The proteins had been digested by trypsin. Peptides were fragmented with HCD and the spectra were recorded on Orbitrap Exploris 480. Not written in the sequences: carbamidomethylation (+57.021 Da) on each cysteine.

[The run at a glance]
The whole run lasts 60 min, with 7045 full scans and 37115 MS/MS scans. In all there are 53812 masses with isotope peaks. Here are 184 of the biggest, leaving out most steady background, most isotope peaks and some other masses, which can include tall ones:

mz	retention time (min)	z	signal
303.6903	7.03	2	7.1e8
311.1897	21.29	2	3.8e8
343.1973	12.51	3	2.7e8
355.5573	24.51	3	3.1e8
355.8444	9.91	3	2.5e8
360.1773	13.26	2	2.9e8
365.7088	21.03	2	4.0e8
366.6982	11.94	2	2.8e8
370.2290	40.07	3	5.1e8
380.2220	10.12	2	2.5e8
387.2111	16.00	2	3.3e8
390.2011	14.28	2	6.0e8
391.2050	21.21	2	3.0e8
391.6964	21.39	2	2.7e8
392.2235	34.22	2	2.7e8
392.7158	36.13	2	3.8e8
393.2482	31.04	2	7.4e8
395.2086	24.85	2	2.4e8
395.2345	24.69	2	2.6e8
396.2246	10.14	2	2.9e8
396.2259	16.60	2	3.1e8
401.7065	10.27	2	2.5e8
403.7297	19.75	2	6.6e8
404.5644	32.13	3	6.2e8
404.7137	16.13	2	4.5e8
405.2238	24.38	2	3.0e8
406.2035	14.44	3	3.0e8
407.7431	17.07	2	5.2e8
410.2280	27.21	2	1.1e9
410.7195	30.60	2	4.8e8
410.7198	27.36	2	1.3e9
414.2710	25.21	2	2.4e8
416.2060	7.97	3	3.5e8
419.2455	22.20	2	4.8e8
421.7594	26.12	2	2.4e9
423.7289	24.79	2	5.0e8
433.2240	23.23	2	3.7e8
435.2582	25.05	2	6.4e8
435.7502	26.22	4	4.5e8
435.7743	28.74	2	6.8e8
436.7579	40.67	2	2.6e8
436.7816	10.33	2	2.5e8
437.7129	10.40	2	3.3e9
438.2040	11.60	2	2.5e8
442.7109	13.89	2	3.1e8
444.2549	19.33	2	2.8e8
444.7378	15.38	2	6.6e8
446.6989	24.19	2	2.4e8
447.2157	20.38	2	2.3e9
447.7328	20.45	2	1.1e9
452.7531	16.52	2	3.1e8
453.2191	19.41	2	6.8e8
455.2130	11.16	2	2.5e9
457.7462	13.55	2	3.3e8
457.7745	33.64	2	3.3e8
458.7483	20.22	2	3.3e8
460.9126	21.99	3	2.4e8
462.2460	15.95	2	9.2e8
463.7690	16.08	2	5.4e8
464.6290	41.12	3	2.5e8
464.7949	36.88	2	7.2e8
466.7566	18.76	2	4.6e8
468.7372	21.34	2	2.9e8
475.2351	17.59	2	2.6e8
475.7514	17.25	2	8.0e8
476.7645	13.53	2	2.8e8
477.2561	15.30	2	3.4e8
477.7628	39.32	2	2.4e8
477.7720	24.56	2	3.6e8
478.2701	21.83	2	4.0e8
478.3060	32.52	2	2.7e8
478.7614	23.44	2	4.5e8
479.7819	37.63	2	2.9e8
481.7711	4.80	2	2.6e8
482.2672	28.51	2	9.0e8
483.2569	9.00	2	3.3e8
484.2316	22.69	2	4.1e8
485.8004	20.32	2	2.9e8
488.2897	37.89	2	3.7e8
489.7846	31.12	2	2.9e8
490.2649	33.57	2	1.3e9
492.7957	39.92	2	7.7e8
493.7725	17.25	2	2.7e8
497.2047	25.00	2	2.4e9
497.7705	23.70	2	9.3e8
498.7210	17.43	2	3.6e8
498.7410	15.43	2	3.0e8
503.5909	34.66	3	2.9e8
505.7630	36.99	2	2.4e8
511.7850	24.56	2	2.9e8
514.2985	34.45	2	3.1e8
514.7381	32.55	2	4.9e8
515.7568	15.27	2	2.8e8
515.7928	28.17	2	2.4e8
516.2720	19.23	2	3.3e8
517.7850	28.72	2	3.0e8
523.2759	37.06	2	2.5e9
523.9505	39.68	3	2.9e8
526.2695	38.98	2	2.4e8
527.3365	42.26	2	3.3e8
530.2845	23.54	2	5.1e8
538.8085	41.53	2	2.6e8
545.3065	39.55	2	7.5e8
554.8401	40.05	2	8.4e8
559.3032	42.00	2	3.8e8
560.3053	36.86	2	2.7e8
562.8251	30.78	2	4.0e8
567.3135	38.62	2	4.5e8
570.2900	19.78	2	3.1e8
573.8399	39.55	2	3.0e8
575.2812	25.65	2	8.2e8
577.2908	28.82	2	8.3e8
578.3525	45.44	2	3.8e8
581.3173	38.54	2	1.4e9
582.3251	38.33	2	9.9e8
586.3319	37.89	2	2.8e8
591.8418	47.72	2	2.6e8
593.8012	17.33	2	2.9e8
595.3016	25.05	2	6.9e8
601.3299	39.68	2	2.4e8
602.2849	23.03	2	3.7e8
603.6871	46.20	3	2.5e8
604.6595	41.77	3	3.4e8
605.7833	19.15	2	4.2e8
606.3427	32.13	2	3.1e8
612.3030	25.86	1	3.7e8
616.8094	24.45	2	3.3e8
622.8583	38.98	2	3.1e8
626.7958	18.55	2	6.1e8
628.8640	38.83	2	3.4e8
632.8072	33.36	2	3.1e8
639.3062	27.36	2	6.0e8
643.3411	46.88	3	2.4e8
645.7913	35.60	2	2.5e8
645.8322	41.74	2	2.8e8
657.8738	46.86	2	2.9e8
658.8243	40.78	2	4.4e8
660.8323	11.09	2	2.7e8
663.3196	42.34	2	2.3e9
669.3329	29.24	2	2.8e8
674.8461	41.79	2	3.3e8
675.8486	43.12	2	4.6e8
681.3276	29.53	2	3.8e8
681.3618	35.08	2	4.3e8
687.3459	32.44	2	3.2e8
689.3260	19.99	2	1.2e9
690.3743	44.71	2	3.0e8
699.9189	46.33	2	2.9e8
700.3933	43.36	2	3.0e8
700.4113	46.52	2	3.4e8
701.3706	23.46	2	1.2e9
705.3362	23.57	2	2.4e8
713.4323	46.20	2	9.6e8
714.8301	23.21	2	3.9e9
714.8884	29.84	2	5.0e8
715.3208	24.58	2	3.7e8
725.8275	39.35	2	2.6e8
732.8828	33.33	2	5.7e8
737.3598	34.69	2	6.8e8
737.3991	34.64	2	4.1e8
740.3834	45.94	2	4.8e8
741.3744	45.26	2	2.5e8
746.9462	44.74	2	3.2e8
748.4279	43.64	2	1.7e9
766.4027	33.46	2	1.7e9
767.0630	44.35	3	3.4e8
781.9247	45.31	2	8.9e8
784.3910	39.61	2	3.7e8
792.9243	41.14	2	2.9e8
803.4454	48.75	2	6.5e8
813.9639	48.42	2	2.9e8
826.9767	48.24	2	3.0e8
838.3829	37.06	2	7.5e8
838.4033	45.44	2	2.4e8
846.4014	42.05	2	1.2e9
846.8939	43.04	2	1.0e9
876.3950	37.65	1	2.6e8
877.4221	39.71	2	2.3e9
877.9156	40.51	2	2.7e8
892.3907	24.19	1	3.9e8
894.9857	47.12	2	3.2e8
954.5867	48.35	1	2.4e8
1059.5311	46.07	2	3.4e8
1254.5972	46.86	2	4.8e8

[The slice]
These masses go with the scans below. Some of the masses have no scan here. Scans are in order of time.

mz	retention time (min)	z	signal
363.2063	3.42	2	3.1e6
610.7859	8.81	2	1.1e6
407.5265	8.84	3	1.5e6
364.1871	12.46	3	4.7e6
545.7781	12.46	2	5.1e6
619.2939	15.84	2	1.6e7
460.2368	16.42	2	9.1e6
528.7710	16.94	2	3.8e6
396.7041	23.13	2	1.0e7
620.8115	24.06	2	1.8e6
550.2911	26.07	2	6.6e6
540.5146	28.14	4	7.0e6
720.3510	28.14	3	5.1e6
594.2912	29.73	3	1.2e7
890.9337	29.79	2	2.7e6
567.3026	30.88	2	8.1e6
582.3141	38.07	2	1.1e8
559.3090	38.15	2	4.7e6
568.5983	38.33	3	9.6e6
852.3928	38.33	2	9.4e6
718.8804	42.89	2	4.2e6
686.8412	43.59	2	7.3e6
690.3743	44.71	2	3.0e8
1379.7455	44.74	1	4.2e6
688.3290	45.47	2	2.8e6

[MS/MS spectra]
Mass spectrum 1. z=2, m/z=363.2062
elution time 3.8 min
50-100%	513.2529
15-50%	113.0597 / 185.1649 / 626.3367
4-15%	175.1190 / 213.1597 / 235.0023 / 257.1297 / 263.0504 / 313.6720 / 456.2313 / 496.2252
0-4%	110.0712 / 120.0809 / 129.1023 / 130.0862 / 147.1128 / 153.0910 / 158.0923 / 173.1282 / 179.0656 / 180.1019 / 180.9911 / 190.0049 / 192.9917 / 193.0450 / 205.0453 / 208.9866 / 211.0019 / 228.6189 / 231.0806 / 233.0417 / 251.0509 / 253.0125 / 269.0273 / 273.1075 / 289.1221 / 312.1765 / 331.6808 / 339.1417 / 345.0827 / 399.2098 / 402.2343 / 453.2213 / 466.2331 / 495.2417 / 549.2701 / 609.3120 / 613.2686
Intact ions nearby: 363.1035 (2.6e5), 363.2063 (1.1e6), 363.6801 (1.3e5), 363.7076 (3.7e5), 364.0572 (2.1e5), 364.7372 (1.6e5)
Ion assignments: 175.1190 = y1 +R | 312.1765 = y2 +H | 399.2098 = y3 +S | 456.2313 = y4 +G | 228.6189 = y4(2+) | 513.2529 = y5 +G | 257.1297 = y5(2+) | 626.3367 = y6 +L | 313.6720 = y6(2+) | 213.1597 = b2 +VL | 158.0923 = y1-17 | 495.2417 = y5-18 | 496.2252 = y5-17 | 609.3120 = y6-17 | 185.1649 = a2 | 339.1417 = int. GGSH | 110.0712 = immonium H
Top candidate: VLGGSHR
Reliability: 0.99
Other contenders: -

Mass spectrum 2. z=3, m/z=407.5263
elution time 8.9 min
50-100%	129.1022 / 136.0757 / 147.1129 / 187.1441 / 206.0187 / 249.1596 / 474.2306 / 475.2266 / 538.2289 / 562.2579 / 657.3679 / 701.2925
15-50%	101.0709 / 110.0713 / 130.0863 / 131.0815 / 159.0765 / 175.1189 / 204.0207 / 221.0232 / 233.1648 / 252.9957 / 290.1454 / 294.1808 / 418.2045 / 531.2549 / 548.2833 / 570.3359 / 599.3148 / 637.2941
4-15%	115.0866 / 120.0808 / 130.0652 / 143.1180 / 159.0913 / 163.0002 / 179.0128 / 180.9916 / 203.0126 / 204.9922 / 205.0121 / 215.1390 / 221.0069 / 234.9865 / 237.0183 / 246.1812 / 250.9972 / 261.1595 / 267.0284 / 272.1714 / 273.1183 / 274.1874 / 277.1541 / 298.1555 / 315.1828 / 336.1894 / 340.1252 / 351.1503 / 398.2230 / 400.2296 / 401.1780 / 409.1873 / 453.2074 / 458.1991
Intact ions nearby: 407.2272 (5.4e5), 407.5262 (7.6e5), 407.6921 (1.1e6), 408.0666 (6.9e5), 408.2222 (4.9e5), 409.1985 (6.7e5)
Ion assignments: 175.1189 = y1 +R | 290.1454 = y2 +D | 418.2045 = y3 +Q | 475.2266 = y4 +G | 562.2579 = y5 +S | 315.1828 = b2 +KW | 531.2549 = b4 +TD | 273.1183 = y2-17 | 401.1780 = y3-17 | 458.1991 = y4-17 | 538.2289 = y9-17(2+) | 298.1555 = b2-17 | 398.2230 = b3-18 | 101.0709 = immonium Q | 159.0913 = immonium W
Top candidate: KWTDQSGQDR
Reliability: 0.99
Other contenders: -

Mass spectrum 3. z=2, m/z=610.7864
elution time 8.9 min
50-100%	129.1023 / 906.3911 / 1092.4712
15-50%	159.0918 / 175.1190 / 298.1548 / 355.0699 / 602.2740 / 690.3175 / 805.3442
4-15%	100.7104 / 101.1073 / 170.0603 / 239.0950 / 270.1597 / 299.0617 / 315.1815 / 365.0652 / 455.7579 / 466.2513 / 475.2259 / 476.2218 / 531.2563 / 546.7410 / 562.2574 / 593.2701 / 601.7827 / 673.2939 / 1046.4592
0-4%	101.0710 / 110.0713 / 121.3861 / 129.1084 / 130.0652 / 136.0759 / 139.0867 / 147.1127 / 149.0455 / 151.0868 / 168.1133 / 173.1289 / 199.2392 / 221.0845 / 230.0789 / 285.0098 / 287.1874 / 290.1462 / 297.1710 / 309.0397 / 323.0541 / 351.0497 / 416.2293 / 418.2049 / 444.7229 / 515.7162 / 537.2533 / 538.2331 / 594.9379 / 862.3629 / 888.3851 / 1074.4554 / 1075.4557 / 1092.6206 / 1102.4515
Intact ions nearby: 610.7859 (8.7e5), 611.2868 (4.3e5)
The same neutral mass as scan 2, at another charge and at about the same time. The peaks in common include scan 2's b2, b4, y1, y2, y3, y4 and y5.
Ion assignments: 175.1190 = y1 +R | 290.1462 = y2 +D | 418.2049 = y3 +Q | 475.2259 = y4 +G | 562.2574 = y5 +S | 690.3175 = y6 +Q | 805.3442 = y7 +D | 906.3911 = y8 +T | 1092.4712 = y9 +W | 546.7410 = y9(2+) | 315.1815 = b2 +KW | 416.2293 = b3 +T | 531.2563 = b4 +D | 1046.4592 = b9 | 673.2939 = y6-17 | 888.3851 = y8-18 | 1074.4554 = y9-18 | 297.1710 = b2-18 | 298.1548 = b2-17 | 101.1073 = a1 | 287.1874 = a2 | 601.7827 = precursor-18(2+) | 602.2740 = precursor-17(2+) | 101.0710 = immonium Q | 159.0918 = immonium W
Top candidate: KWTDQSGQDR
Reliability: 0.99
Other contenders: -

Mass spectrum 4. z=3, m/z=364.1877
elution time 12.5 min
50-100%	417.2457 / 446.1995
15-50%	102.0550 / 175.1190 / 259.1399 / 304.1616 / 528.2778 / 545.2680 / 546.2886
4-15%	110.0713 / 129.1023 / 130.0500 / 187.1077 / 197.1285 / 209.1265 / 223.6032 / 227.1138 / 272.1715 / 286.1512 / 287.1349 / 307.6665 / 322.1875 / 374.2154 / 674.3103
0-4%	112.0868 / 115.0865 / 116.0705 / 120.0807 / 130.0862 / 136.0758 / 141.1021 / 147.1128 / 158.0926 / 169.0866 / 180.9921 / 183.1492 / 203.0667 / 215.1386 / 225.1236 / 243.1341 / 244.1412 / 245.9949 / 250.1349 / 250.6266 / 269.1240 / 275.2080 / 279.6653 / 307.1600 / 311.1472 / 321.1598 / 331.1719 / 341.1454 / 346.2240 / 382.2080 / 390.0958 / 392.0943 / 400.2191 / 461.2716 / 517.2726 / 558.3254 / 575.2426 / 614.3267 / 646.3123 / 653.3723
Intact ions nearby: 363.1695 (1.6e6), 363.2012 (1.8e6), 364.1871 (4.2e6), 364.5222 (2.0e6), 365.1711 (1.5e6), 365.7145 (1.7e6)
Ion assignments: 175.1190 = y1 +R | 304.1616 = y2 +E | 417.2457 = y3 +L | 209.1265 = y3(2+) | 546.2886 = y4 +E | 244.1412 = b2 +SR | 331.1719 = b3 +S | 446.1995 = b4 +D | 223.6032 = b4(2+) | 545.2680 = b5 +V | 674.3103 = b6 +E | 158.0926 = y1-17 | 286.1512 = y2-18 | 287.1349 = y2-17 | 400.2191 = y3-17 | 528.2778 = y4-18 | 227.1138 = b2-17 | 517.2726 = a5 | 646.3123 = a6 | 203.0667 = int. SD | 215.1386 = int. EL-28 | 225.1236 = int. EL-18 | 243.1341 = int. EL | 102.0550 = immonium E | 112.0868 = immonium R-17
Top candidate: SRSDVELER
Reliability: 0.99
Other contenders: -

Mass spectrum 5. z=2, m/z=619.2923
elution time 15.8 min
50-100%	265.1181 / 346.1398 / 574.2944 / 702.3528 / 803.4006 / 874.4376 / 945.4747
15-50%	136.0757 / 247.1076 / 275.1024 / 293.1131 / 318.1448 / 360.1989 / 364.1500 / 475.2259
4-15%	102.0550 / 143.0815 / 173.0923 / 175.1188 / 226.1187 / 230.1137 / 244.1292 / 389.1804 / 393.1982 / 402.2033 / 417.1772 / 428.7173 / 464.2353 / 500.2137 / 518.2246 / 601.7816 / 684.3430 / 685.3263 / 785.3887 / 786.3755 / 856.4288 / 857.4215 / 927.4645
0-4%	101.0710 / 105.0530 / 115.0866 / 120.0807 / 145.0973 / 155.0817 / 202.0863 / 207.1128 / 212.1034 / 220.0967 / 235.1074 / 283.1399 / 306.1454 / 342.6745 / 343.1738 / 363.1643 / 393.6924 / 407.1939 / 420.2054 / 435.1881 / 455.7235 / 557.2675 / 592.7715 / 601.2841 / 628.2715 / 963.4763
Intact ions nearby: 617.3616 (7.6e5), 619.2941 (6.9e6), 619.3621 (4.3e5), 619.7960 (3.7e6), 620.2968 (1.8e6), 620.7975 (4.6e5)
Ion assignments: 175.1188 = y1 +R | 360.1989 = y3 +GQ | 475.2259 = y4 +D | 574.2944 = y5 +V | 702.3528 = y6 +Q | 803.4006 = y7 +T | 402.2033 = y7(2+) | 874.4376 = y8 +A | 945.4747 = y9 +A | 293.1131 = b2 +EY | 364.1500 = b3 +A | 435.1881 = b4 +A | 343.1738 = y3-17 | 557.2675 = y5-17 | 684.3430 = y6-18 | 685.3263 = y6-17 | 342.6745 = y6-18(2+) | 785.3887 = y7-18 | 786.3755 = y7-17 | 393.1982 = y7-18(2+) | 393.6924 = y7-17(2+) | 856.4288 = y8-18 | 428.7173 = y8-18(2+) | 927.4645 = y9-18 | 464.2353 = y9-18(2+) | 275.1024 = b2-18 | 346.1398 = b3-18 | 417.1772 = b4-18 | 518.2246 = b5-18 | 102.0550 = a1 | 265.1181 = a2 | 407.1939 = a4 | 115.0866 = int. AA-28 | 143.0815 = int. AA | 145.0973 = int. AT-28 | 155.0817 = int. AT-18 | 173.0923 = int. AT | 207.1128 = int. YA-28 | 212.1034 = int. TQ-18 | 226.1187 = int. AAT-18 | 230.1137 = int. TQ | 235.1074 = int. YA | 244.1292 = int. AAT | 306.1454 = int. YAA | 101.0710 = immonium Q | 136.0757 = immonium Y
Top candidate: EYAATQVDGQR
Reliability: 0.99
Other contenders: -

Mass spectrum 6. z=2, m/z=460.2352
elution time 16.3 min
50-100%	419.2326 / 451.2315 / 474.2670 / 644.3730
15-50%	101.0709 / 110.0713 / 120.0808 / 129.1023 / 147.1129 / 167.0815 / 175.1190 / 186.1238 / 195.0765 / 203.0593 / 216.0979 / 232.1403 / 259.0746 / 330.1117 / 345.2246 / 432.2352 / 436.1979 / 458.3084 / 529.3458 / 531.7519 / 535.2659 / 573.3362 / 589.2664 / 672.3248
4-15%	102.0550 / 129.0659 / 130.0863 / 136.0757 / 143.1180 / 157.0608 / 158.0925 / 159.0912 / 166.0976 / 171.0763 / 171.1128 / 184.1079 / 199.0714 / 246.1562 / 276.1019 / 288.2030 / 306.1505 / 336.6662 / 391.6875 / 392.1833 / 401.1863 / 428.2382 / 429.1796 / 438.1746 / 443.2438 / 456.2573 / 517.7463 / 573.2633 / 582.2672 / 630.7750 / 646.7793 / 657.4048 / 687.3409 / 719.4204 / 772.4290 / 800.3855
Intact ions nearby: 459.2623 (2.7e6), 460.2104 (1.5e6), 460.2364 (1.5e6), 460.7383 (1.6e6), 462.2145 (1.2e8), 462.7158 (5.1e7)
Ion assignments: 175.1190 = y1 +R | 232.1403 = y2 +G | 345.2246 = y3 +I | 474.2670 = y4 +E | 573.3362 = y5 +V | 644.3730 = y6 +A | 276.1019 = b2 +QM[Oxidation] | 158.0925 = y1-17 | 456.2573 = y4-18 | 259.0746 = b2-17 | 330.1117 = b3-17 | 429.1796 = b4-17 | 101.0709 = a1 | 428.2382 = precursor-64(2+) | 451.2315 = precursor-18(2+) | 143.1180 = int. AV-28 | 171.1128 = int. AV | 102.0550 = immonium E
Top candidate: QM[Oxidation]AVEIGR
Reliability: 0.99
Other contenders: -
Further peaks fit a co-eluting peptide: TNESFQHVTCR/3 at m/z 460.21, with 216.0979 = b2 | 436.1979 = y3 | 535.2659 = y4 | 672.3248 = y5 | 800.3855 = y6

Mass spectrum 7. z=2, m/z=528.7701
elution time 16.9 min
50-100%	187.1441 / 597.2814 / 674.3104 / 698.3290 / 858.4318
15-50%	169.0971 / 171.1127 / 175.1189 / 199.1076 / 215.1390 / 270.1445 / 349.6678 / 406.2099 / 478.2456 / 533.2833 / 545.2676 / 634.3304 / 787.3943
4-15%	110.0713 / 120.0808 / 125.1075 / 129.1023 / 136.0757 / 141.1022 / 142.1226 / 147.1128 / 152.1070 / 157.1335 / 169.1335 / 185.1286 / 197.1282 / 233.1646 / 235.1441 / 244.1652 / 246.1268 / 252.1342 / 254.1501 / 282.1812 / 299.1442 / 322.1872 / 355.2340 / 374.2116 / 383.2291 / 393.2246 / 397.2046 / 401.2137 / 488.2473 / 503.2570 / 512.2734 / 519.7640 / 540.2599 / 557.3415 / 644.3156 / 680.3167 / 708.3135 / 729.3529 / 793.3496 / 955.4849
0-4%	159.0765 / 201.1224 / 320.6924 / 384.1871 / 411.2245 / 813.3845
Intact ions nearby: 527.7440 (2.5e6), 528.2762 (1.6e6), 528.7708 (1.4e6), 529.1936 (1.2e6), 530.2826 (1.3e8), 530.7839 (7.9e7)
Ion assignments: 175.1189 = y1 +R | 401.2137 = y3 +PQ[Deamidated] | 488.2473 = y4 +S | 545.2676 = y5 +G | 674.3104 = y6 +E | 787.3943 = y7 +L | 858.4318 = y8 +A | 955.4849 = y9 +P | 478.2456 = y9(2+) | 199.1076 = b2 +TP | 270.1445 = b3 +A | 383.2291 = b4 +L | 512.2734 = b5 +E | 384.1871 = y3-17 | 252.1342 = b3-18 | 171.1127 = a2 | 355.2340 = a4 | 519.7640 = precursor-18(2+) | 282.1812 = int. PAL | 411.2245 = int. PALE
Top candidate: TPALEGSPQ[Deamidated]R
Reliability: 0.95
Other contenders: -

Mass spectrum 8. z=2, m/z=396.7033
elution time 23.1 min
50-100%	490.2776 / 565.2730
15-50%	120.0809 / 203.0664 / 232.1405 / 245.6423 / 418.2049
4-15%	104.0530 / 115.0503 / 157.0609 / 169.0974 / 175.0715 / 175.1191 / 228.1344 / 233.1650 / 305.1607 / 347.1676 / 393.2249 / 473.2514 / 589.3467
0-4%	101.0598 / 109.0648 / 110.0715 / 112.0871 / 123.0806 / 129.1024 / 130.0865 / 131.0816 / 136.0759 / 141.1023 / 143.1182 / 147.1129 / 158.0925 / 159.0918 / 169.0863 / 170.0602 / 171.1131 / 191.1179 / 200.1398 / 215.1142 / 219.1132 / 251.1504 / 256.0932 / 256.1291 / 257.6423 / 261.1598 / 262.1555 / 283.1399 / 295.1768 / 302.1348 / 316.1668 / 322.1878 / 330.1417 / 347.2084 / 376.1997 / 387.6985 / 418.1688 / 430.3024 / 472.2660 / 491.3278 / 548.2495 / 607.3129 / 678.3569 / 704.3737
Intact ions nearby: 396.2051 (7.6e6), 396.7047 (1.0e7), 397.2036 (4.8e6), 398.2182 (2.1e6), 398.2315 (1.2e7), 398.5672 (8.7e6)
Ion assignments: 175.1191 = y1 +R | 232.1405 = y2 +G | 347.1676 = y3 +D | 418.2049 = y4 +A | 565.2730 = y5 +F | 283.1399 = y5(2+) | 678.3569 = y6 +L | 115.0503 = b2 +GG | 228.1344 = b3 +L | 158.0925 = y1-17 | 215.1142 = y2-17 | 330.1417 = y3-17 | 548.2495 = y5-17 | 200.1398 = a3 | 387.6985 = precursor-18(2+) | 143.1182 = int. GL-28 | 171.1131 = int. GL | 191.1179 = int. FA-28 | 219.1132 = int. FA | 233.1650 = int. LF-28 | 261.1598 = int. LF | 112.0871 = immonium R-17 | 120.0809 = immonium F
Top candidate: GGLFADGR
Reliability: 0.99
Other contenders: -

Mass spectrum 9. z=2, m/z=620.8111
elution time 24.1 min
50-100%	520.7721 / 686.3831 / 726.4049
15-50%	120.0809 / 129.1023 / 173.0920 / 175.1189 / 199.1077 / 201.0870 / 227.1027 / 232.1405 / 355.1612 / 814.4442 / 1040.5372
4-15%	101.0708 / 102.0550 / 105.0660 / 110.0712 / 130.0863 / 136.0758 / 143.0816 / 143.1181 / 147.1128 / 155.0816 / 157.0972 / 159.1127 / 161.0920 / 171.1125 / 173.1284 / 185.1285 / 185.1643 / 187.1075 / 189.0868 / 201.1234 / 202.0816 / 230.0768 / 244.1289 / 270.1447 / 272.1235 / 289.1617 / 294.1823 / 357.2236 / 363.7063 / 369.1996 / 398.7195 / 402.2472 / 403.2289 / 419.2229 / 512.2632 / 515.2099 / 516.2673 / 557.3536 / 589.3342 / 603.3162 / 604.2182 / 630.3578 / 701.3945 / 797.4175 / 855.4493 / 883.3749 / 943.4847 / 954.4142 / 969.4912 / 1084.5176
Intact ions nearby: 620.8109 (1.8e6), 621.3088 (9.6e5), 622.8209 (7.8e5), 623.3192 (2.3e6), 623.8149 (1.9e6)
Ion assignments: 175.1189 = y1 +R | 403.2289 = y3 +LD | 589.3342 = y5 +SV | 686.3831 = y6 +P | 814.4442 = y7 +Q | 943.4847 = y8 +E | 1040.5372 = y9 +P | 520.7721 = y9(2+) | 201.0870 = b2 +AE | 797.4175 = y7-17 | 398.7195 = y7-18(2+) | 512.2632 = y9-17(2+) | 173.0920 = a2 | 270.1447 = a3 | 355.1612 = int. PEQ | 101.0708 = immonium Q | 102.0550 = immonium E
Top candidate: AEPEQPSVLDR
Reliability: 0.99
Other contenders: -

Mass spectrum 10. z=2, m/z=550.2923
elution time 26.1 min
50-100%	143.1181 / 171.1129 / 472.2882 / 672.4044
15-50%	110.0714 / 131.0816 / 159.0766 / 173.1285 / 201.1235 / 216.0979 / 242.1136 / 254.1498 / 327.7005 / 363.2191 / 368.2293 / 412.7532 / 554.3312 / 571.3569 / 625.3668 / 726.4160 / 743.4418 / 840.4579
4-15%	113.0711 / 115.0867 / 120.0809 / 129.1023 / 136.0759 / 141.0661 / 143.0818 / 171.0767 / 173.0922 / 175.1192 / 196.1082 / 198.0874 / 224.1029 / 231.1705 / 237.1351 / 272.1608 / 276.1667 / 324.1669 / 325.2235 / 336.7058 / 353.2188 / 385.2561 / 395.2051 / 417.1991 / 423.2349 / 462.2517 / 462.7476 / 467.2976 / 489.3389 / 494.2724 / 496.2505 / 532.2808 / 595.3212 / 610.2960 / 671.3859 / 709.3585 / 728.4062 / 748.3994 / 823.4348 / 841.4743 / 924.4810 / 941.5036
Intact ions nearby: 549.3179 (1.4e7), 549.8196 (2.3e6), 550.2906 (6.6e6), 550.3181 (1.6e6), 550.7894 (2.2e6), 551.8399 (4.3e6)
Ion assignments: 231.1705 = y2 +VL | 368.2293 = y3 +H | 467.2976 = y4 +V | 554.3312 = y5 +S | 625.3668 = y6 +A | 726.4160 = y7 +T | 840.4579 = y8 +N | 941.5036 = y9 +T | 159.0766 = b2 +GT | 823.4348 = y8-17 | 924.4810 = y9-17 | 462.2517 = y9-18(2+) | 462.7476 = y9-17(2+) | 141.0661 = b2-18 | 242.1136 = b3-18 | 131.0816 = a2 | 324.1669 = int. SVH | 395.2051 = int. ASVH | 423.2349 = int. SVHV | 110.0714 = immonium H
Top candidate: GTTNTASVHVL
Reliability: 0.99
Other contenders: -

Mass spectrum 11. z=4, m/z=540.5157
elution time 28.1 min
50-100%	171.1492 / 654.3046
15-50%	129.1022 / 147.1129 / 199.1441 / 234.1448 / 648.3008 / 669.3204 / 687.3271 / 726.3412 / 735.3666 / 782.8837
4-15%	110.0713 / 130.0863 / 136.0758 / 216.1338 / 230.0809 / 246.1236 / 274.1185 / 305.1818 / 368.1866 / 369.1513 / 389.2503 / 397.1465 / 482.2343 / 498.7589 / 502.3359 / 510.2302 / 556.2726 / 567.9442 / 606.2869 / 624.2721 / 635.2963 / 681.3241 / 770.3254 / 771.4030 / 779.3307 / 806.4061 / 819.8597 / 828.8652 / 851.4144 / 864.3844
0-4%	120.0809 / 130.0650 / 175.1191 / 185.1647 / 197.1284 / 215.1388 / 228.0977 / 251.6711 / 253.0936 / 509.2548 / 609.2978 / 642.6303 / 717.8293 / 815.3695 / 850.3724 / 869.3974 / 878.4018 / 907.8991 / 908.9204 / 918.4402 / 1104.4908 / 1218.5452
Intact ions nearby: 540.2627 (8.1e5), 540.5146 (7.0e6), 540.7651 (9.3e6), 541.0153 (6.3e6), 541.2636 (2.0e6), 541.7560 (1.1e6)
Ion assignments: 147.1129 = y1 +K | 234.1448 = y2 +S | 305.1818 = y3 +A | 498.7589 = y9(2+) | 556.2726 = y10(2+) +D | 669.3204 = y12(2+) +PE | 726.3412 = y13(2+) +N | 782.8837 = y14(2+) +I | 851.4144 = y15(2+) +H | 567.9442 = y15(3+) | 908.9204 = y16(2+) +D | 606.2869 = y16(3+) | 635.2963 = y17(3+) +S | 654.3046 = y18(3+) +G | 687.3271 = y19(3+) +V | 199.1441 = b2 +VV | 717.8293 = b13(2+) | 878.4018 = b16(2+) +FSS | 129.1022 = y1-18 | 130.0863 = y1-17 | 216.1338 = y2-18 | 869.3974 = b16-18(2+) | 171.1492 = a2 | 253.0936 = int. DH | 397.1465 = int. GSDH | 110.0713 = immonium H | 120.0809 = immonium F
Top candidate: VVGSDHINPEDRDFSSVASK
Reliability: 0.99
Other contenders: -

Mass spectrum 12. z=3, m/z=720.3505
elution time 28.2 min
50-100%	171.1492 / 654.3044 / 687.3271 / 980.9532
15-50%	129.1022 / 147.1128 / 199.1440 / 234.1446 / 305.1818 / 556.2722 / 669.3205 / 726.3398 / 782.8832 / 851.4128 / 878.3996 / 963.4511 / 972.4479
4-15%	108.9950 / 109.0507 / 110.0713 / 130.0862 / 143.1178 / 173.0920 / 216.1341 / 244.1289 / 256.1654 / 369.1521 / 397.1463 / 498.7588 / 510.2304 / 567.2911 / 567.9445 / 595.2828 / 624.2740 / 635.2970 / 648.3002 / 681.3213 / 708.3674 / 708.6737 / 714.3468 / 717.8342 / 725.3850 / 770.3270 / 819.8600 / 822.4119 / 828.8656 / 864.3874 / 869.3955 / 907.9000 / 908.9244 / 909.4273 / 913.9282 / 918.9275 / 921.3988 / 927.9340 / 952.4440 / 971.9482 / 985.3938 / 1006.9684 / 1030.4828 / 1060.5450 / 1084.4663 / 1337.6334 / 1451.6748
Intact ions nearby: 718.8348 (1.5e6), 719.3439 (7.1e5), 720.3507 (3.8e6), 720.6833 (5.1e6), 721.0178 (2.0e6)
Same neutral mass as scan 11, at another charge and at about the same time. Recurring here: that scan's y12(2+), y13(2+), y14(2+), y15(2+), y16(2+), y17(3+), y18(3+) and y19(3+).
Ion assignments: 147.1128 = y1 +K | 234.1446 = y2 +S | 305.1818 = y3 +A | 725.3850 = y7 | 498.7588 = y9(2+) +RD | 556.2722 = y10(2+) +D | 1337.6334 = y12 +PE | 669.3205 = y12(2+) | 1451.6748 = y13 +N | 726.3398 = y13(2+) | 782.8832 = y14(2+) +I | 851.4128 = y15(2+) +H | 908.9244 = y16(2+) +D | 952.4440 = y17(2+) +S | 635.2970 = y17(3+) | 980.9532 = y18(2+) +G | 654.3044 = y18(3+) | 1030.4828 = y19(2+) +V | 687.3271 = y19(3+) | 199.1440 = b2 +VV | 256.1654 = b3 +G | 595.2828 = b6 +SDH | 708.3674 = b7 +I | 822.4119 = b8 +N | 717.8342 = b13(2+) | 878.3996 = b16(2+) +FSS | 927.9340 = b17(2+) +V | 963.4511 = b18(2+) +A | 1006.9684 = b19(2+) +S | 129.1022 = y1-18 | 130.0862 = y1-17 | 216.1341 = y2-18 | 971.9482 = y18-18(2+) | 972.4479 = y18-17(2+) | 869.3955 = b16-18(2+) | 918.9275 = b17-18(2+) | 171.1492 = a2 | 567.2911 = a6 | 714.3468 = precursor-18(3+) | 244.1289 = int. VGS | 397.1463 = int. GSDH | 110.0713 = immonium H | 909.4273 = y16(2+) M+1
Top candidate: VVGSDHINPEDRDFSSVASK
Reliability: 0.99
Other contenders: -

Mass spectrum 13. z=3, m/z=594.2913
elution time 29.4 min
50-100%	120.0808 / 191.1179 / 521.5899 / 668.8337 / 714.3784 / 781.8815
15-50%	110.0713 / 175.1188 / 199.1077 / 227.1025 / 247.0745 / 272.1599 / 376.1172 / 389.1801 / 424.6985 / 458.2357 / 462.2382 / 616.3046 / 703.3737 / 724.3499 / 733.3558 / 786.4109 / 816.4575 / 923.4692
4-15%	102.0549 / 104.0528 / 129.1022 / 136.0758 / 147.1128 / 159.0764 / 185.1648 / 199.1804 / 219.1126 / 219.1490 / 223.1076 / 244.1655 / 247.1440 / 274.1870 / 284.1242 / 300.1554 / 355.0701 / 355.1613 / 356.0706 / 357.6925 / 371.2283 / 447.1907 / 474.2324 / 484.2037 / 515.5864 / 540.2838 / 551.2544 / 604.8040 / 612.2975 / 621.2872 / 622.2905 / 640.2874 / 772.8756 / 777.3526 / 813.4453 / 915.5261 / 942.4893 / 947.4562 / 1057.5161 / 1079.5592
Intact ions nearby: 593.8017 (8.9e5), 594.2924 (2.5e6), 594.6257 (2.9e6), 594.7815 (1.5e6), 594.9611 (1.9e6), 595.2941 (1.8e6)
Ion assignments: 175.1188 = y1 +R | 458.2357 = y4 +PGE | 616.3046 = y6 +GT | 786.4109 = y8 +AV | 923.4692 = y9 +H | 462.2382 = y9(2+) | 1079.5592 = y11 +GV | 540.2838 = y11(2+) | 604.8040 = y12(2+) +E | 668.8337 = y14(2+) +GA | 733.3558 = y15(2+) +E | 781.8815 = y16(2+) +P | 521.5899 = y16(3+) | 219.1126 = b2 +AF | 724.3499 = y15-18(2+) | 772.8756 = y16-18(2+) | 191.1179 = a2 | 159.0764 = int. GT | 199.1077 = int. TP | 227.1025 = int. PE | 284.1242 = int. PEG | 355.1613 = int. PEGA | 484.2037 = int. PEGAE | 102.0549 = immonium E | 110.0713 = immonium H | 120.0808 = immonium F
Top candidate: AFPEGAEGVHAVGTPGER
Reliability: 0.99
Other contenders: -

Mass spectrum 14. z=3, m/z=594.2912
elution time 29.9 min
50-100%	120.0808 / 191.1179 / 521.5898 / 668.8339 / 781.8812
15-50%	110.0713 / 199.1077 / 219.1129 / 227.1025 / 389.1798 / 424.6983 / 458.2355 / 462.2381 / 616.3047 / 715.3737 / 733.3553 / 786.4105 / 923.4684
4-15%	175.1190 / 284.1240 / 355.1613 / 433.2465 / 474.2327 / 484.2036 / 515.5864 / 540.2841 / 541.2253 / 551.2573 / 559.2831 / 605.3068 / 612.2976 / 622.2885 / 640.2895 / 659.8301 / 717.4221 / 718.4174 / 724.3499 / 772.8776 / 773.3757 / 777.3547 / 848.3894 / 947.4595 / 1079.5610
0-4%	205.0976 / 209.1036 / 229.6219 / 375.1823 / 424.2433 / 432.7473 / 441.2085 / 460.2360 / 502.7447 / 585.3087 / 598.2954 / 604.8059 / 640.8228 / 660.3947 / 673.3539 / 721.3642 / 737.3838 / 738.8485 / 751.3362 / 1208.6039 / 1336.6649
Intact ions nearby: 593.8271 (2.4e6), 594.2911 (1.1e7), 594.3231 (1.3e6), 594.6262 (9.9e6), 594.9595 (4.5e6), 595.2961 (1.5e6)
Same precursor as scan 13. The peaks in common include scan 13's y9(2+), y11, y11(2+), y12(2+), y14(2+), y15(2+), y16(2+) and y16(3+).
Ion assignments: 175.1190 = y1 +R | 458.2355 = y4 +PGE | 229.6219 = y4(2+) | 559.2831 = y5 +T | 616.3047 = y6 +G | 715.3737 = y7 +V | 786.4105 = y8 +A | 923.4684 = y9 +H | 462.2381 = y9(2+) | 1079.5610 = y11 +GV | 540.2841 = y11(2+) | 1208.6039 = y12 +E | 604.8059 = y12(2+) | 1336.6649 = y14 +GA | 668.8339 = y14(2+) | 733.3553 = y15(2+) +E | 781.8812 = y16(2+) +P | 521.5898 = y16(3+) | 219.1129 = b2 +AF | 441.2085 = y4-17 | 598.2954 = y6-18 | 659.8301 = y14-18(2+) | 724.3499 = y15-18(2+) | 772.8776 = y16-18(2+) | 773.3757 = y16-17(2+) | 191.1179 = a2 | 199.1077 = int. TP | 209.1036 = int. HA | 227.1025 = int. PE | 284.1240 = int. PEG | 355.1613 = int. PEGA | 484.2036 = int. PEGAE | 541.2253 = int. PEGAEG | 110.0713 = immonium H | 120.0808 = immonium F | 605.3068 = y12(2+) M+1
Top candidate: AFPEGAEGVHAVGTPGER
Reliability: 0.99
Other contenders: -

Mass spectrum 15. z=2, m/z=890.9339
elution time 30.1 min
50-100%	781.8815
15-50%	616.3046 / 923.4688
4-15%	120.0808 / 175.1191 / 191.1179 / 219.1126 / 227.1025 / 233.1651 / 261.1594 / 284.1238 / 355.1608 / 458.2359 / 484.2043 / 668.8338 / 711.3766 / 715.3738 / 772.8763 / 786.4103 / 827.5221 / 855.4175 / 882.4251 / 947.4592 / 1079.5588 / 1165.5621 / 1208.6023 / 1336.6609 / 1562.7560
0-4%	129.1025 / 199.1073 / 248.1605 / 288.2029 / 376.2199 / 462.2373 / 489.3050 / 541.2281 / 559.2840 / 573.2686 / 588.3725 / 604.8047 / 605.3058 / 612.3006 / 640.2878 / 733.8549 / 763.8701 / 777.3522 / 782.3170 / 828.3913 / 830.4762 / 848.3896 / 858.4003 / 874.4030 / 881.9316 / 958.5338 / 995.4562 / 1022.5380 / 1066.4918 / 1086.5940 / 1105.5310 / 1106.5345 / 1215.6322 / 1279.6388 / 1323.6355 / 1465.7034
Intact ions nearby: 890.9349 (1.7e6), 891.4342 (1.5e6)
Same neutral mass as scan 13, at another charge. Shared peaks include scan 13's y6, y8, y9, y9(2+), y11, y12(2+), y14(2+) and y16(2+).
Ion assignments: 175.1191 = y1 +R | 458.2359 = y4 +PGE | 559.2840 = y5 +T | 616.3046 = y6 +G | 715.3738 = y7 +V | 786.4103 = y8 +A | 923.4688 = y9 +H | 462.2373 = y9(2+) | 1022.5380 = y10 +V | 1079.5588 = y11 +G | 1208.6023 = y12 +E | 604.8047 = y12(2+) | 1279.6388 = y13 +A | 1336.6609 = y14 +G | 668.8338 = y14(2+) | 1465.7034 = y15 +E | 1562.7560 = y16 +P | 781.8815 = y16(2+) | 855.4175 = y17(2+) +F | 219.1126 = b2 +AF | 573.2686 = b6 | 858.4003 = b9 +EGV | 995.4562 = b10 +H | 1066.4918 = b11 +A | 1165.5621 = b12 +V | 1323.6355 = b14 +GT | 772.8763 = y16-18(2+) | 191.1179 = a2 | 881.9316 = precursor-18(2+) | 882.4251 = precursor-17(2+) | 199.1073 = int. TP | 227.1025 = int. PE | 284.1238 = int. PEG | 355.1608 = int. PEGA | 484.2043 = int. PEGAE | 541.2281 = int. PEGAEG | 120.0808 = immonium F | 605.3058 = y12(2+) M+1
Top candidate: AFPEGAEGVHAVGTPGER
Reliability: 0.99
Other contenders: -

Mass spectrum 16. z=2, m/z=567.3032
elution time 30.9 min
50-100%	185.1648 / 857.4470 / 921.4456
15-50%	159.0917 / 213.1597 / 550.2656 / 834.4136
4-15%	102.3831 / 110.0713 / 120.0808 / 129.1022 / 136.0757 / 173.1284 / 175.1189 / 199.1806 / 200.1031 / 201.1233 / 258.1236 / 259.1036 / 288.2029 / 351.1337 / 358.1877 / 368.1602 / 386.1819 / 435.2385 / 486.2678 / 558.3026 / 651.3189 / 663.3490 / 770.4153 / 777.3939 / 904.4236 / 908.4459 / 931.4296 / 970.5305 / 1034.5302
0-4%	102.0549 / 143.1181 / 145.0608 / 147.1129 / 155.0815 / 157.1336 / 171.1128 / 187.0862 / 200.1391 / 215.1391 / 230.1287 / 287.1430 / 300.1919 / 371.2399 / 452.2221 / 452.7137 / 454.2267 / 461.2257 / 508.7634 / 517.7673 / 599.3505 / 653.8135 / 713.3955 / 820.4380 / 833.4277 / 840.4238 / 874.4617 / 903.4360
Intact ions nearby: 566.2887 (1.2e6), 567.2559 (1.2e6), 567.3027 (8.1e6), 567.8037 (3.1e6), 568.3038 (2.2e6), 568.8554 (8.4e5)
Ion assignments: 175.1189 = y1 +R | 288.2029 = y2 +I | 435.2385 = y3 +M[Oxidation] | 550.2656 = y4 +D | 663.3490 = y5 +L | 777.3939 = y6 +N | 834.4136 = y7 +G | 921.4456 = y8 +S | 461.2257 = y8(2+) | 1034.5302 = y9 +L | 517.7673 = y9(2+) | 213.1597 = b2 +VL | 300.1919 = b3 +S | 371.2399 = y3-64 | 486.2678 = y4-64 | 599.3505 = y5-64 | 713.3955 = y6-64 | 770.4153 = y7-64 | 857.4470 = y8-64 | 903.4360 = y8-18 | 904.4236 = y8-17 | 452.2221 = y8-18(2+) | 452.7137 = y8-17(2+) | 970.5305 = y9-64 | 508.7634 = y9-18(2+) | 454.2267 = b5-17 | 185.1648 = a2 | 558.3026 = precursor-18(2+) | 145.0608 = int. SG | 173.1284 = int. LS-28 | 201.1233 = int. LS | 259.1036 = int. SGN
Top candidate: VLSGNLDM[Oxidation]IR
Reliability: 0.99
Other contenders: -

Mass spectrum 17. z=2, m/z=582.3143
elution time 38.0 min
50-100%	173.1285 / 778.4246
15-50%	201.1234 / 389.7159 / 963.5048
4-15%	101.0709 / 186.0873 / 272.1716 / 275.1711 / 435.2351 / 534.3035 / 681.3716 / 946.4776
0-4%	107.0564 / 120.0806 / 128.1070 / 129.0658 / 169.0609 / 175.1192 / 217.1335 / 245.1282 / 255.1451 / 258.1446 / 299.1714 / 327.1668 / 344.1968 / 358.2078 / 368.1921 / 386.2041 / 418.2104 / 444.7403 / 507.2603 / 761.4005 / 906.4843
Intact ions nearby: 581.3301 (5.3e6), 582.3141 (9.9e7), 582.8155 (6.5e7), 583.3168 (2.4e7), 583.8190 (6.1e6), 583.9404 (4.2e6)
Ion assignments: 175.1192 = y1 +R | 272.1716 = y2 +P | 435.2351 = y3 +Y | 534.3035 = y4 +V | 681.3716 = y5 +F | 778.4246 = y6 +P | 389.7159 = y6(2+) | 906.4843 = y7 +Q | 963.5048 = y8 +G | 201.1234 = b2 +SI | 258.1446 = b3 +G | 386.2041 = b4 +Q | 255.1451 = y2-17 | 418.2104 = y3-17 | 761.4005 = y6-17 | 946.4776 = y8-17 | 368.1921 = b4-18 | 173.1285 = a2 | 358.2078 = a4 | 186.0873 = int. GQ | 217.1335 = int. PF-28 | 245.1282 = int. PF | 299.1714 = int. IGQ | 344.1968 = int. PFV | 507.2603 = int. PFVY | 101.0709 = immonium Q | 120.0806 = immonium F
Top candidate: SIGQPFVYPR
Reliability: 0.99
Other contenders: -

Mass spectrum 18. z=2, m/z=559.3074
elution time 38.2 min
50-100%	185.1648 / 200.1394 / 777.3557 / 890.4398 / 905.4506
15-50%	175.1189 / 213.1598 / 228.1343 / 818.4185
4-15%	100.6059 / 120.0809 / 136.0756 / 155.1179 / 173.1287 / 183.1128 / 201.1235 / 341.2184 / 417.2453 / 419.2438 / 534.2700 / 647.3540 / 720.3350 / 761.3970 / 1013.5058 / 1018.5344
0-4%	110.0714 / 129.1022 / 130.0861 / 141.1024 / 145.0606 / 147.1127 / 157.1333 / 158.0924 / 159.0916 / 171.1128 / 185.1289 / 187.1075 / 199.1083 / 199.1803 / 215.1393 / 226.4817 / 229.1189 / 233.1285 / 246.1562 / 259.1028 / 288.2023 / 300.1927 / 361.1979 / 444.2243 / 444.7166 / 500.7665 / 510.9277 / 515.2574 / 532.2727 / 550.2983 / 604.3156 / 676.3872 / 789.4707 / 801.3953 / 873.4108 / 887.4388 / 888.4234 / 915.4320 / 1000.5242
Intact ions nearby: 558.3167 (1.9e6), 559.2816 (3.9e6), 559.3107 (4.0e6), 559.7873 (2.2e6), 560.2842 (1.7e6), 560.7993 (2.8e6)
Compared with scan 16, this peptide measures about 15.99 Da lighter. The peaks in common include that scan's b2, b3, y1 and y2. Shifted by that mass: scan 16's y3 to 419.2438, y4 to 534.2700, y5 to 647.3540, y6 to 761.3970, y7 to 818.4185.
Ion assignments: 175.1189 = y1 +R | 288.2023 = y2 +I | 419.2438 = y3 +M | 534.2700 = y4 +D | 647.3540 = y5 +L | 761.3970 = y6 +N | 818.4185 = y7 +G | 905.4506 = y8 +S | 1018.5344 = y9 +L | 213.1598 = b2 +VL | 300.1927 = b3 +S | 158.0924 = y1-17 | 801.3953 = y7-17 | 887.4388 = y8-18 | 888.4234 = y8-17 | 444.2243 = y8-18(2+) | 444.7166 = y8-17(2+) | 1000.5242 = y9-18 | 500.7665 = y9-18(2+) | 185.1648 = a2 | 550.2983 = precursor-18(2+) | 145.0606 = int. SG | 173.1287 = int. LS-28 | 183.1128 = int. LS-18 | 200.1394 = int. NL-28 | 201.1235 = int. LS | 228.1343 = int. NL | 229.1189 = int. LD | 259.1028 = int. SGN
Top candidate: VLSGNLDMIR
Reliability: 0.99
Other contenders: -

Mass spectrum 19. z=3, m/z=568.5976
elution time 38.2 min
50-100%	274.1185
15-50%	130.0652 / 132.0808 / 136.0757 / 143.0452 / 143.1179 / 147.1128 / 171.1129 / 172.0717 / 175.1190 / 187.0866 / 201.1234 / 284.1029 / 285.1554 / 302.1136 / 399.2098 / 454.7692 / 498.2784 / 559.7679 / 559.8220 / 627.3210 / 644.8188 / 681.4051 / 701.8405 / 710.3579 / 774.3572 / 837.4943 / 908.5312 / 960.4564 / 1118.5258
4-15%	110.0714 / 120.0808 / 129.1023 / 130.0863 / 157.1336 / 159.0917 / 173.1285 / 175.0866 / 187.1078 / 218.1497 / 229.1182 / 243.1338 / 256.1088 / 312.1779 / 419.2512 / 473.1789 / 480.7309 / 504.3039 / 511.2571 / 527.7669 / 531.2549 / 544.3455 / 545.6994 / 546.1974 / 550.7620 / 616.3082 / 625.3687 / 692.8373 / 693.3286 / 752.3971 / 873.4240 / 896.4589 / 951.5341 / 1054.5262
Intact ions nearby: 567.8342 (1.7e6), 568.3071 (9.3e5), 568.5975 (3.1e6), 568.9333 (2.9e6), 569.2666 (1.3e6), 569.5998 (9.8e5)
Ion assignments: 175.1190 = y1 +R | 312.1779 = y2 +H | 399.2098 = y3 +S | 498.2784 = y4 +V | 627.3210 = y5 +E | 774.3572 = y6 +M[Oxidation] | 873.4240 = y7 +V | 960.4564 = y8 +S | 480.7309 = y8(2+) | 531.2549 = y9(2+) +T | 1118.5258 = y10 +G | 559.7679 = y10(2+) | 616.3082 = y11(2+) +L | 644.8188 = y12(2+) +G | 701.8405 = y13(2+) +N | 302.1136 = b2 +DW | 473.1789 = b4 +NG | 710.3579 = y6-64 | 896.4589 = y8-64 | 1054.5262 = y10-64 | 527.7669 = y10-64(2+) | 550.7620 = y10-18(2+) | 692.8373 = y13-18(2+) | 693.3286 = y13-17(2+) | 284.1029 = b2-18 | 274.1185 = a2 | 143.1179 = int. GL-28 | 171.1129 = int. GL | 172.0717 = int. NG | 187.1078 = int. SV | 201.1234 = int. EV-28 | 229.1182 = int. EV | 285.1554 = int. NGL | 110.0714 = immonium H | 159.0917 = immonium W
Top candidate: DWNGLGTSVM[Oxidation]EVSHR
Reliability: 0.99
Other contenders: -

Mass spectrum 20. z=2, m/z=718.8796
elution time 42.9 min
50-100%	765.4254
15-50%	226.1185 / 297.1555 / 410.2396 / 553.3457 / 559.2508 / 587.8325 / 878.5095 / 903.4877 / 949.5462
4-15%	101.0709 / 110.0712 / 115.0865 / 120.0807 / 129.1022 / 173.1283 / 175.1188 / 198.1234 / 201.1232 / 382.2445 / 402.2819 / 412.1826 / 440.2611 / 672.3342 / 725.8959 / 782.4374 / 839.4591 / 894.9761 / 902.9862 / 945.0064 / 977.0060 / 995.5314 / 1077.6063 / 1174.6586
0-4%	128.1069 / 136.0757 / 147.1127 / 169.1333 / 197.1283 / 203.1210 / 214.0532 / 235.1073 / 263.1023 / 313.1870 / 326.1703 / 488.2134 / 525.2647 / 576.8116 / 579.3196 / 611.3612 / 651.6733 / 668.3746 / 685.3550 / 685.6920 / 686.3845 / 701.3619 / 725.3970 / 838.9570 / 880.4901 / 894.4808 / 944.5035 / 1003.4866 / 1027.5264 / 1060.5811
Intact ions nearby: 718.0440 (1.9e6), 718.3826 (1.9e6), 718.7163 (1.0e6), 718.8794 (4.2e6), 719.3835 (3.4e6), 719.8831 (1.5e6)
Ion assignments: 175.1188 = y1 +R | 440.2611 = y4 +PAP | 553.3457 = y5 +L | 668.3746 = y6 +D | 765.4254 = y7 +P | 878.5095 = y8 +I | 949.5462 = y9 +A | 1077.6063 = y10 +Q | 1174.6586 = y11 +P | 587.8325 = y11(2+) | 263.1023 = b2 +FD | 488.2134 = b4 +PQ | 559.2508 = b5 +A | 672.3342 = b6 +I | 1060.5811 = y10-17 | 579.3196 = y11-17(2+) | 235.1073 = a2 | 198.1234 = int. PQ-28 | 226.1185 = int. PQ | 297.1555 = int. PQA | 313.1870 = int. QAI | 326.1703 = int. IPD | 410.2396 = int. PQAI | 412.1826 = int. DPQA | 101.0709 = immonium Q | 120.0807 = immonium F
Top candidate: FDPQAIPDLPAPR
Reliability: 0.99
Other contenders: -

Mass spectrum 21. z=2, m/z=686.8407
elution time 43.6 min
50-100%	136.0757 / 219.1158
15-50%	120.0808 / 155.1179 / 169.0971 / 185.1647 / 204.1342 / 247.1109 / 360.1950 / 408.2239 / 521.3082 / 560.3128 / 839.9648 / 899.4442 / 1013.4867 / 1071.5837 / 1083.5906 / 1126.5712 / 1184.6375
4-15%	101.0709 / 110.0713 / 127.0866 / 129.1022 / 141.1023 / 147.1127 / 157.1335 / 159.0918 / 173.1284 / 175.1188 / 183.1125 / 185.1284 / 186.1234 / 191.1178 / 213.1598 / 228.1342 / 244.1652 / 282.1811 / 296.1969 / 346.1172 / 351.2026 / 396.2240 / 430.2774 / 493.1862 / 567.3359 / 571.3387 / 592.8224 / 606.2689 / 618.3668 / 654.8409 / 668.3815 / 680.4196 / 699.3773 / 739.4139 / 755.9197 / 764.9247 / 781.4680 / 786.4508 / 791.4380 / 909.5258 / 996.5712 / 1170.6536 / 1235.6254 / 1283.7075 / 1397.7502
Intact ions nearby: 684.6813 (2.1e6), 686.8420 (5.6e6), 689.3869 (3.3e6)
Ion assignments: 147.1127 = y1 +K | 204.1342 = y2 +G | 351.2026 = y3 +F | 408.2239 = y4 +G | 521.3082 = y5 +I | 668.3815 = y6 +F | 739.4139 = y7 +A | 899.4442 = y8 +C | 1013.4867 = y9 +N | 1126.5712 = y10 +I | 247.1109 = b2 +M[Oxidation]V | 360.1950 = b3 +I | 129.1022 = y1-18 | 186.1234 = y2-18 | 183.1125 = b2-64 | 296.1969 = b3-64 | 219.1158 = a2 | 654.8409 = precursor-64(2+) | 185.1647 = int. VI-28 | 213.1598 = int. VI | 228.1342 = int. IN | 346.1172 = int. NCA | 493.1862 = int. NCAF | 120.0808 = immonium F
Top candidate: M[Oxidation]VINCAFIGFGK
Reliability: 0.99
Other contenders: -
Further peaks fit a co-eluting peptide: FAYPAINVTSSQTLHAALR/3 at m/z 687.37, with 175.1188 = y1 | 430.2774 = y4 | 567.3359 = y5 | 680.4196 = y6 | 781.4680 = y7 | 909.5258 = y8 | 1083.5906 = y10 | 1184.6375 = y11 | 1283.7075 = y12 | 1397.7502 = y13

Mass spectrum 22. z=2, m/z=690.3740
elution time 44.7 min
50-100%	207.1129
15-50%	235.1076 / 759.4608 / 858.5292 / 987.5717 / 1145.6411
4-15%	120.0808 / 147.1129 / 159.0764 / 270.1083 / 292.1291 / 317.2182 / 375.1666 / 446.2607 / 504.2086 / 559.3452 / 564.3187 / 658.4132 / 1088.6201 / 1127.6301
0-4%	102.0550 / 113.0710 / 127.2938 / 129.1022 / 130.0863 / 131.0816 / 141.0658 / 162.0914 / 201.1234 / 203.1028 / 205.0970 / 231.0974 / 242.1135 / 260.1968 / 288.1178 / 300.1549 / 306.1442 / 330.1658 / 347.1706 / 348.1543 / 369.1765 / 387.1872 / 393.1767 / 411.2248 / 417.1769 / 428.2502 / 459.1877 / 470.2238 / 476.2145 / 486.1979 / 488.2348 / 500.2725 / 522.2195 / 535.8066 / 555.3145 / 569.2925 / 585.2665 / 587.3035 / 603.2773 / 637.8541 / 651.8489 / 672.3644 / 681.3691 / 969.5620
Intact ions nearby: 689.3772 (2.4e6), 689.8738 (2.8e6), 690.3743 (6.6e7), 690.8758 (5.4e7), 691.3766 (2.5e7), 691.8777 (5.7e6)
Ion assignments: 147.1129 = y1 +K | 260.1968 = y2 +L | 317.2182 = y3 +G | 446.2607 = y4 +E | 559.3452 = y5 +I | 658.4132 = y6 +V | 759.4608 = y7 +T | 858.5292 = y8 +V | 987.5717 = y9 +E | 1088.6201 = y10 +T | 1145.6411 = y11 +G | 235.1076 = b2 +SF | 292.1291 = b3 +G | 393.1767 = b4 +T | 522.2195 = b5 +E | 129.1022 = y1-18 | 130.0863 = y1-17 | 428.2502 = y4-18 | 969.5620 = y9-18 | 535.8066 = y10-18(2+) | 1127.6301 = y11-18 | 564.3187 = y11-18(2+) | 637.8541 = y12-18(2+) | 375.1666 = b4-18 | 504.2086 = b5-18 | 603.2773 = b6-18 | 207.1129 = a2 | 681.3691 = precursor-18(2+) | 131.0816 = int. GT-28 | 141.0658 = int. GT-18 | 159.0764 = int. GT | 201.1234 = int. VT | 203.1028 = int. TE-28 | 205.0970 = int. FG | 231.0974 = int. TE | 270.1083 = int. GTE-18 | 288.1178 = int. GTE | 300.1549 = int. IEG | 306.1442 = int. FGT | 330.1658 = int. TEV | 387.1872 = int. GTEV | 102.0550 = immonium E | 120.0808 = immonium F
Top candidate: SFGTEVTVIEGLK
Reliability: 0.99
Other contenders: -

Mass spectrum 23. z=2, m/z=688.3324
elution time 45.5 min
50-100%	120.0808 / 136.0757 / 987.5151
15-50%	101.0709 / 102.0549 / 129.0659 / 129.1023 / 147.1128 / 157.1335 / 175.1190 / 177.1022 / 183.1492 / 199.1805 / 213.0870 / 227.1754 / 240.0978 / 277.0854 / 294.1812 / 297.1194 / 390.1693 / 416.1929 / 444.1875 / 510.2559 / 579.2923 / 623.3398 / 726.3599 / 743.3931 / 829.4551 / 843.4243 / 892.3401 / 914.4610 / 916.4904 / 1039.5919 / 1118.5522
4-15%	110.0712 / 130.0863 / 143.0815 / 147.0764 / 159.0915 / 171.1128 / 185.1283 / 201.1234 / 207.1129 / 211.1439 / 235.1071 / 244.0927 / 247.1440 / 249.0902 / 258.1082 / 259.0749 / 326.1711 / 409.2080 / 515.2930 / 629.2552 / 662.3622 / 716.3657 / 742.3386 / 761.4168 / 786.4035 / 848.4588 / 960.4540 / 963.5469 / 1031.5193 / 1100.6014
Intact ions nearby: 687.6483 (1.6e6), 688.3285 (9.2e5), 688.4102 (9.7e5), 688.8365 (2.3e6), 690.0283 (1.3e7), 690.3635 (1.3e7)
Ion assignments: 147.1128 = y1 +K | 294.1812 = y2 +F | 409.2080 = y3 +D | 510.2559 = y4 +T | 623.3398 = y5 +L | 786.4035 = y6 +Y | 843.4243 = y7 +G | 914.4610 = y8 +A | 1118.5522 = y10 +GF | 258.1082 = b2 +EQ | 129.1023 = y1-18 | 130.0863 = y1-17 | 240.0978 = b2-18 | 297.1194 = b3-18 | 444.1875 = b4-18 | 102.0549 = a1 | 101.0709 = immonium Q | 120.0808 = immonium F | 136.0757 = immonium Y
Top candidate: EQGFAGYLTDFK
Reliability: 0.99
Other contenders: -

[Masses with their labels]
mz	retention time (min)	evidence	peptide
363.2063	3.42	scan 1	VLGGSHR
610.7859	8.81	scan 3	KWTDQSGQDR
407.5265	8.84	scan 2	KWTDQSGQDR
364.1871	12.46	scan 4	SRSDVELER
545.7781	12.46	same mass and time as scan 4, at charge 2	SRSDVELER
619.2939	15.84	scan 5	EYAATQVDGQR
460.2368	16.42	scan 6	QM[Oxidation]AVEIGR
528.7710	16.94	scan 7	TPALEGSPQ[Deamidated]R
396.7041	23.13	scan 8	GGLFADGR
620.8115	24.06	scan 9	AEPEQPSVLDR
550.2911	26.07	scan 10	GTTNTASVHVL
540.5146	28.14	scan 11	VVGSDHINPEDRDFSSVASK
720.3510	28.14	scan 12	VVGSDHINPEDRDFSSVASK
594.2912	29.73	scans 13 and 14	AFPEGAEGVHAVGTPGER
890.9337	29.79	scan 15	AFPEGAEGVHAVGTPGER
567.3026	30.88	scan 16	VLSGNLDM[Oxidation]IR
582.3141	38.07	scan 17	SIGQPFVYPR
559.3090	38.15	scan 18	VLSGNLDMIR
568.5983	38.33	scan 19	DWNGLGTSVM[Oxidation]EVSHR
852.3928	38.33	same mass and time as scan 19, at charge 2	DWNGLGTSVM[Oxidation]EVSHR
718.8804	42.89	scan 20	FDPQAIPDLPAPR
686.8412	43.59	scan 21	M[Oxidation]VINCAFIGFGK
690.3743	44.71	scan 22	SFGTEVTVIEGLK
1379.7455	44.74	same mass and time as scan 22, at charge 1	SFGTEVTVIEGLK
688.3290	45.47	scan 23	EQGFAGYLTDFK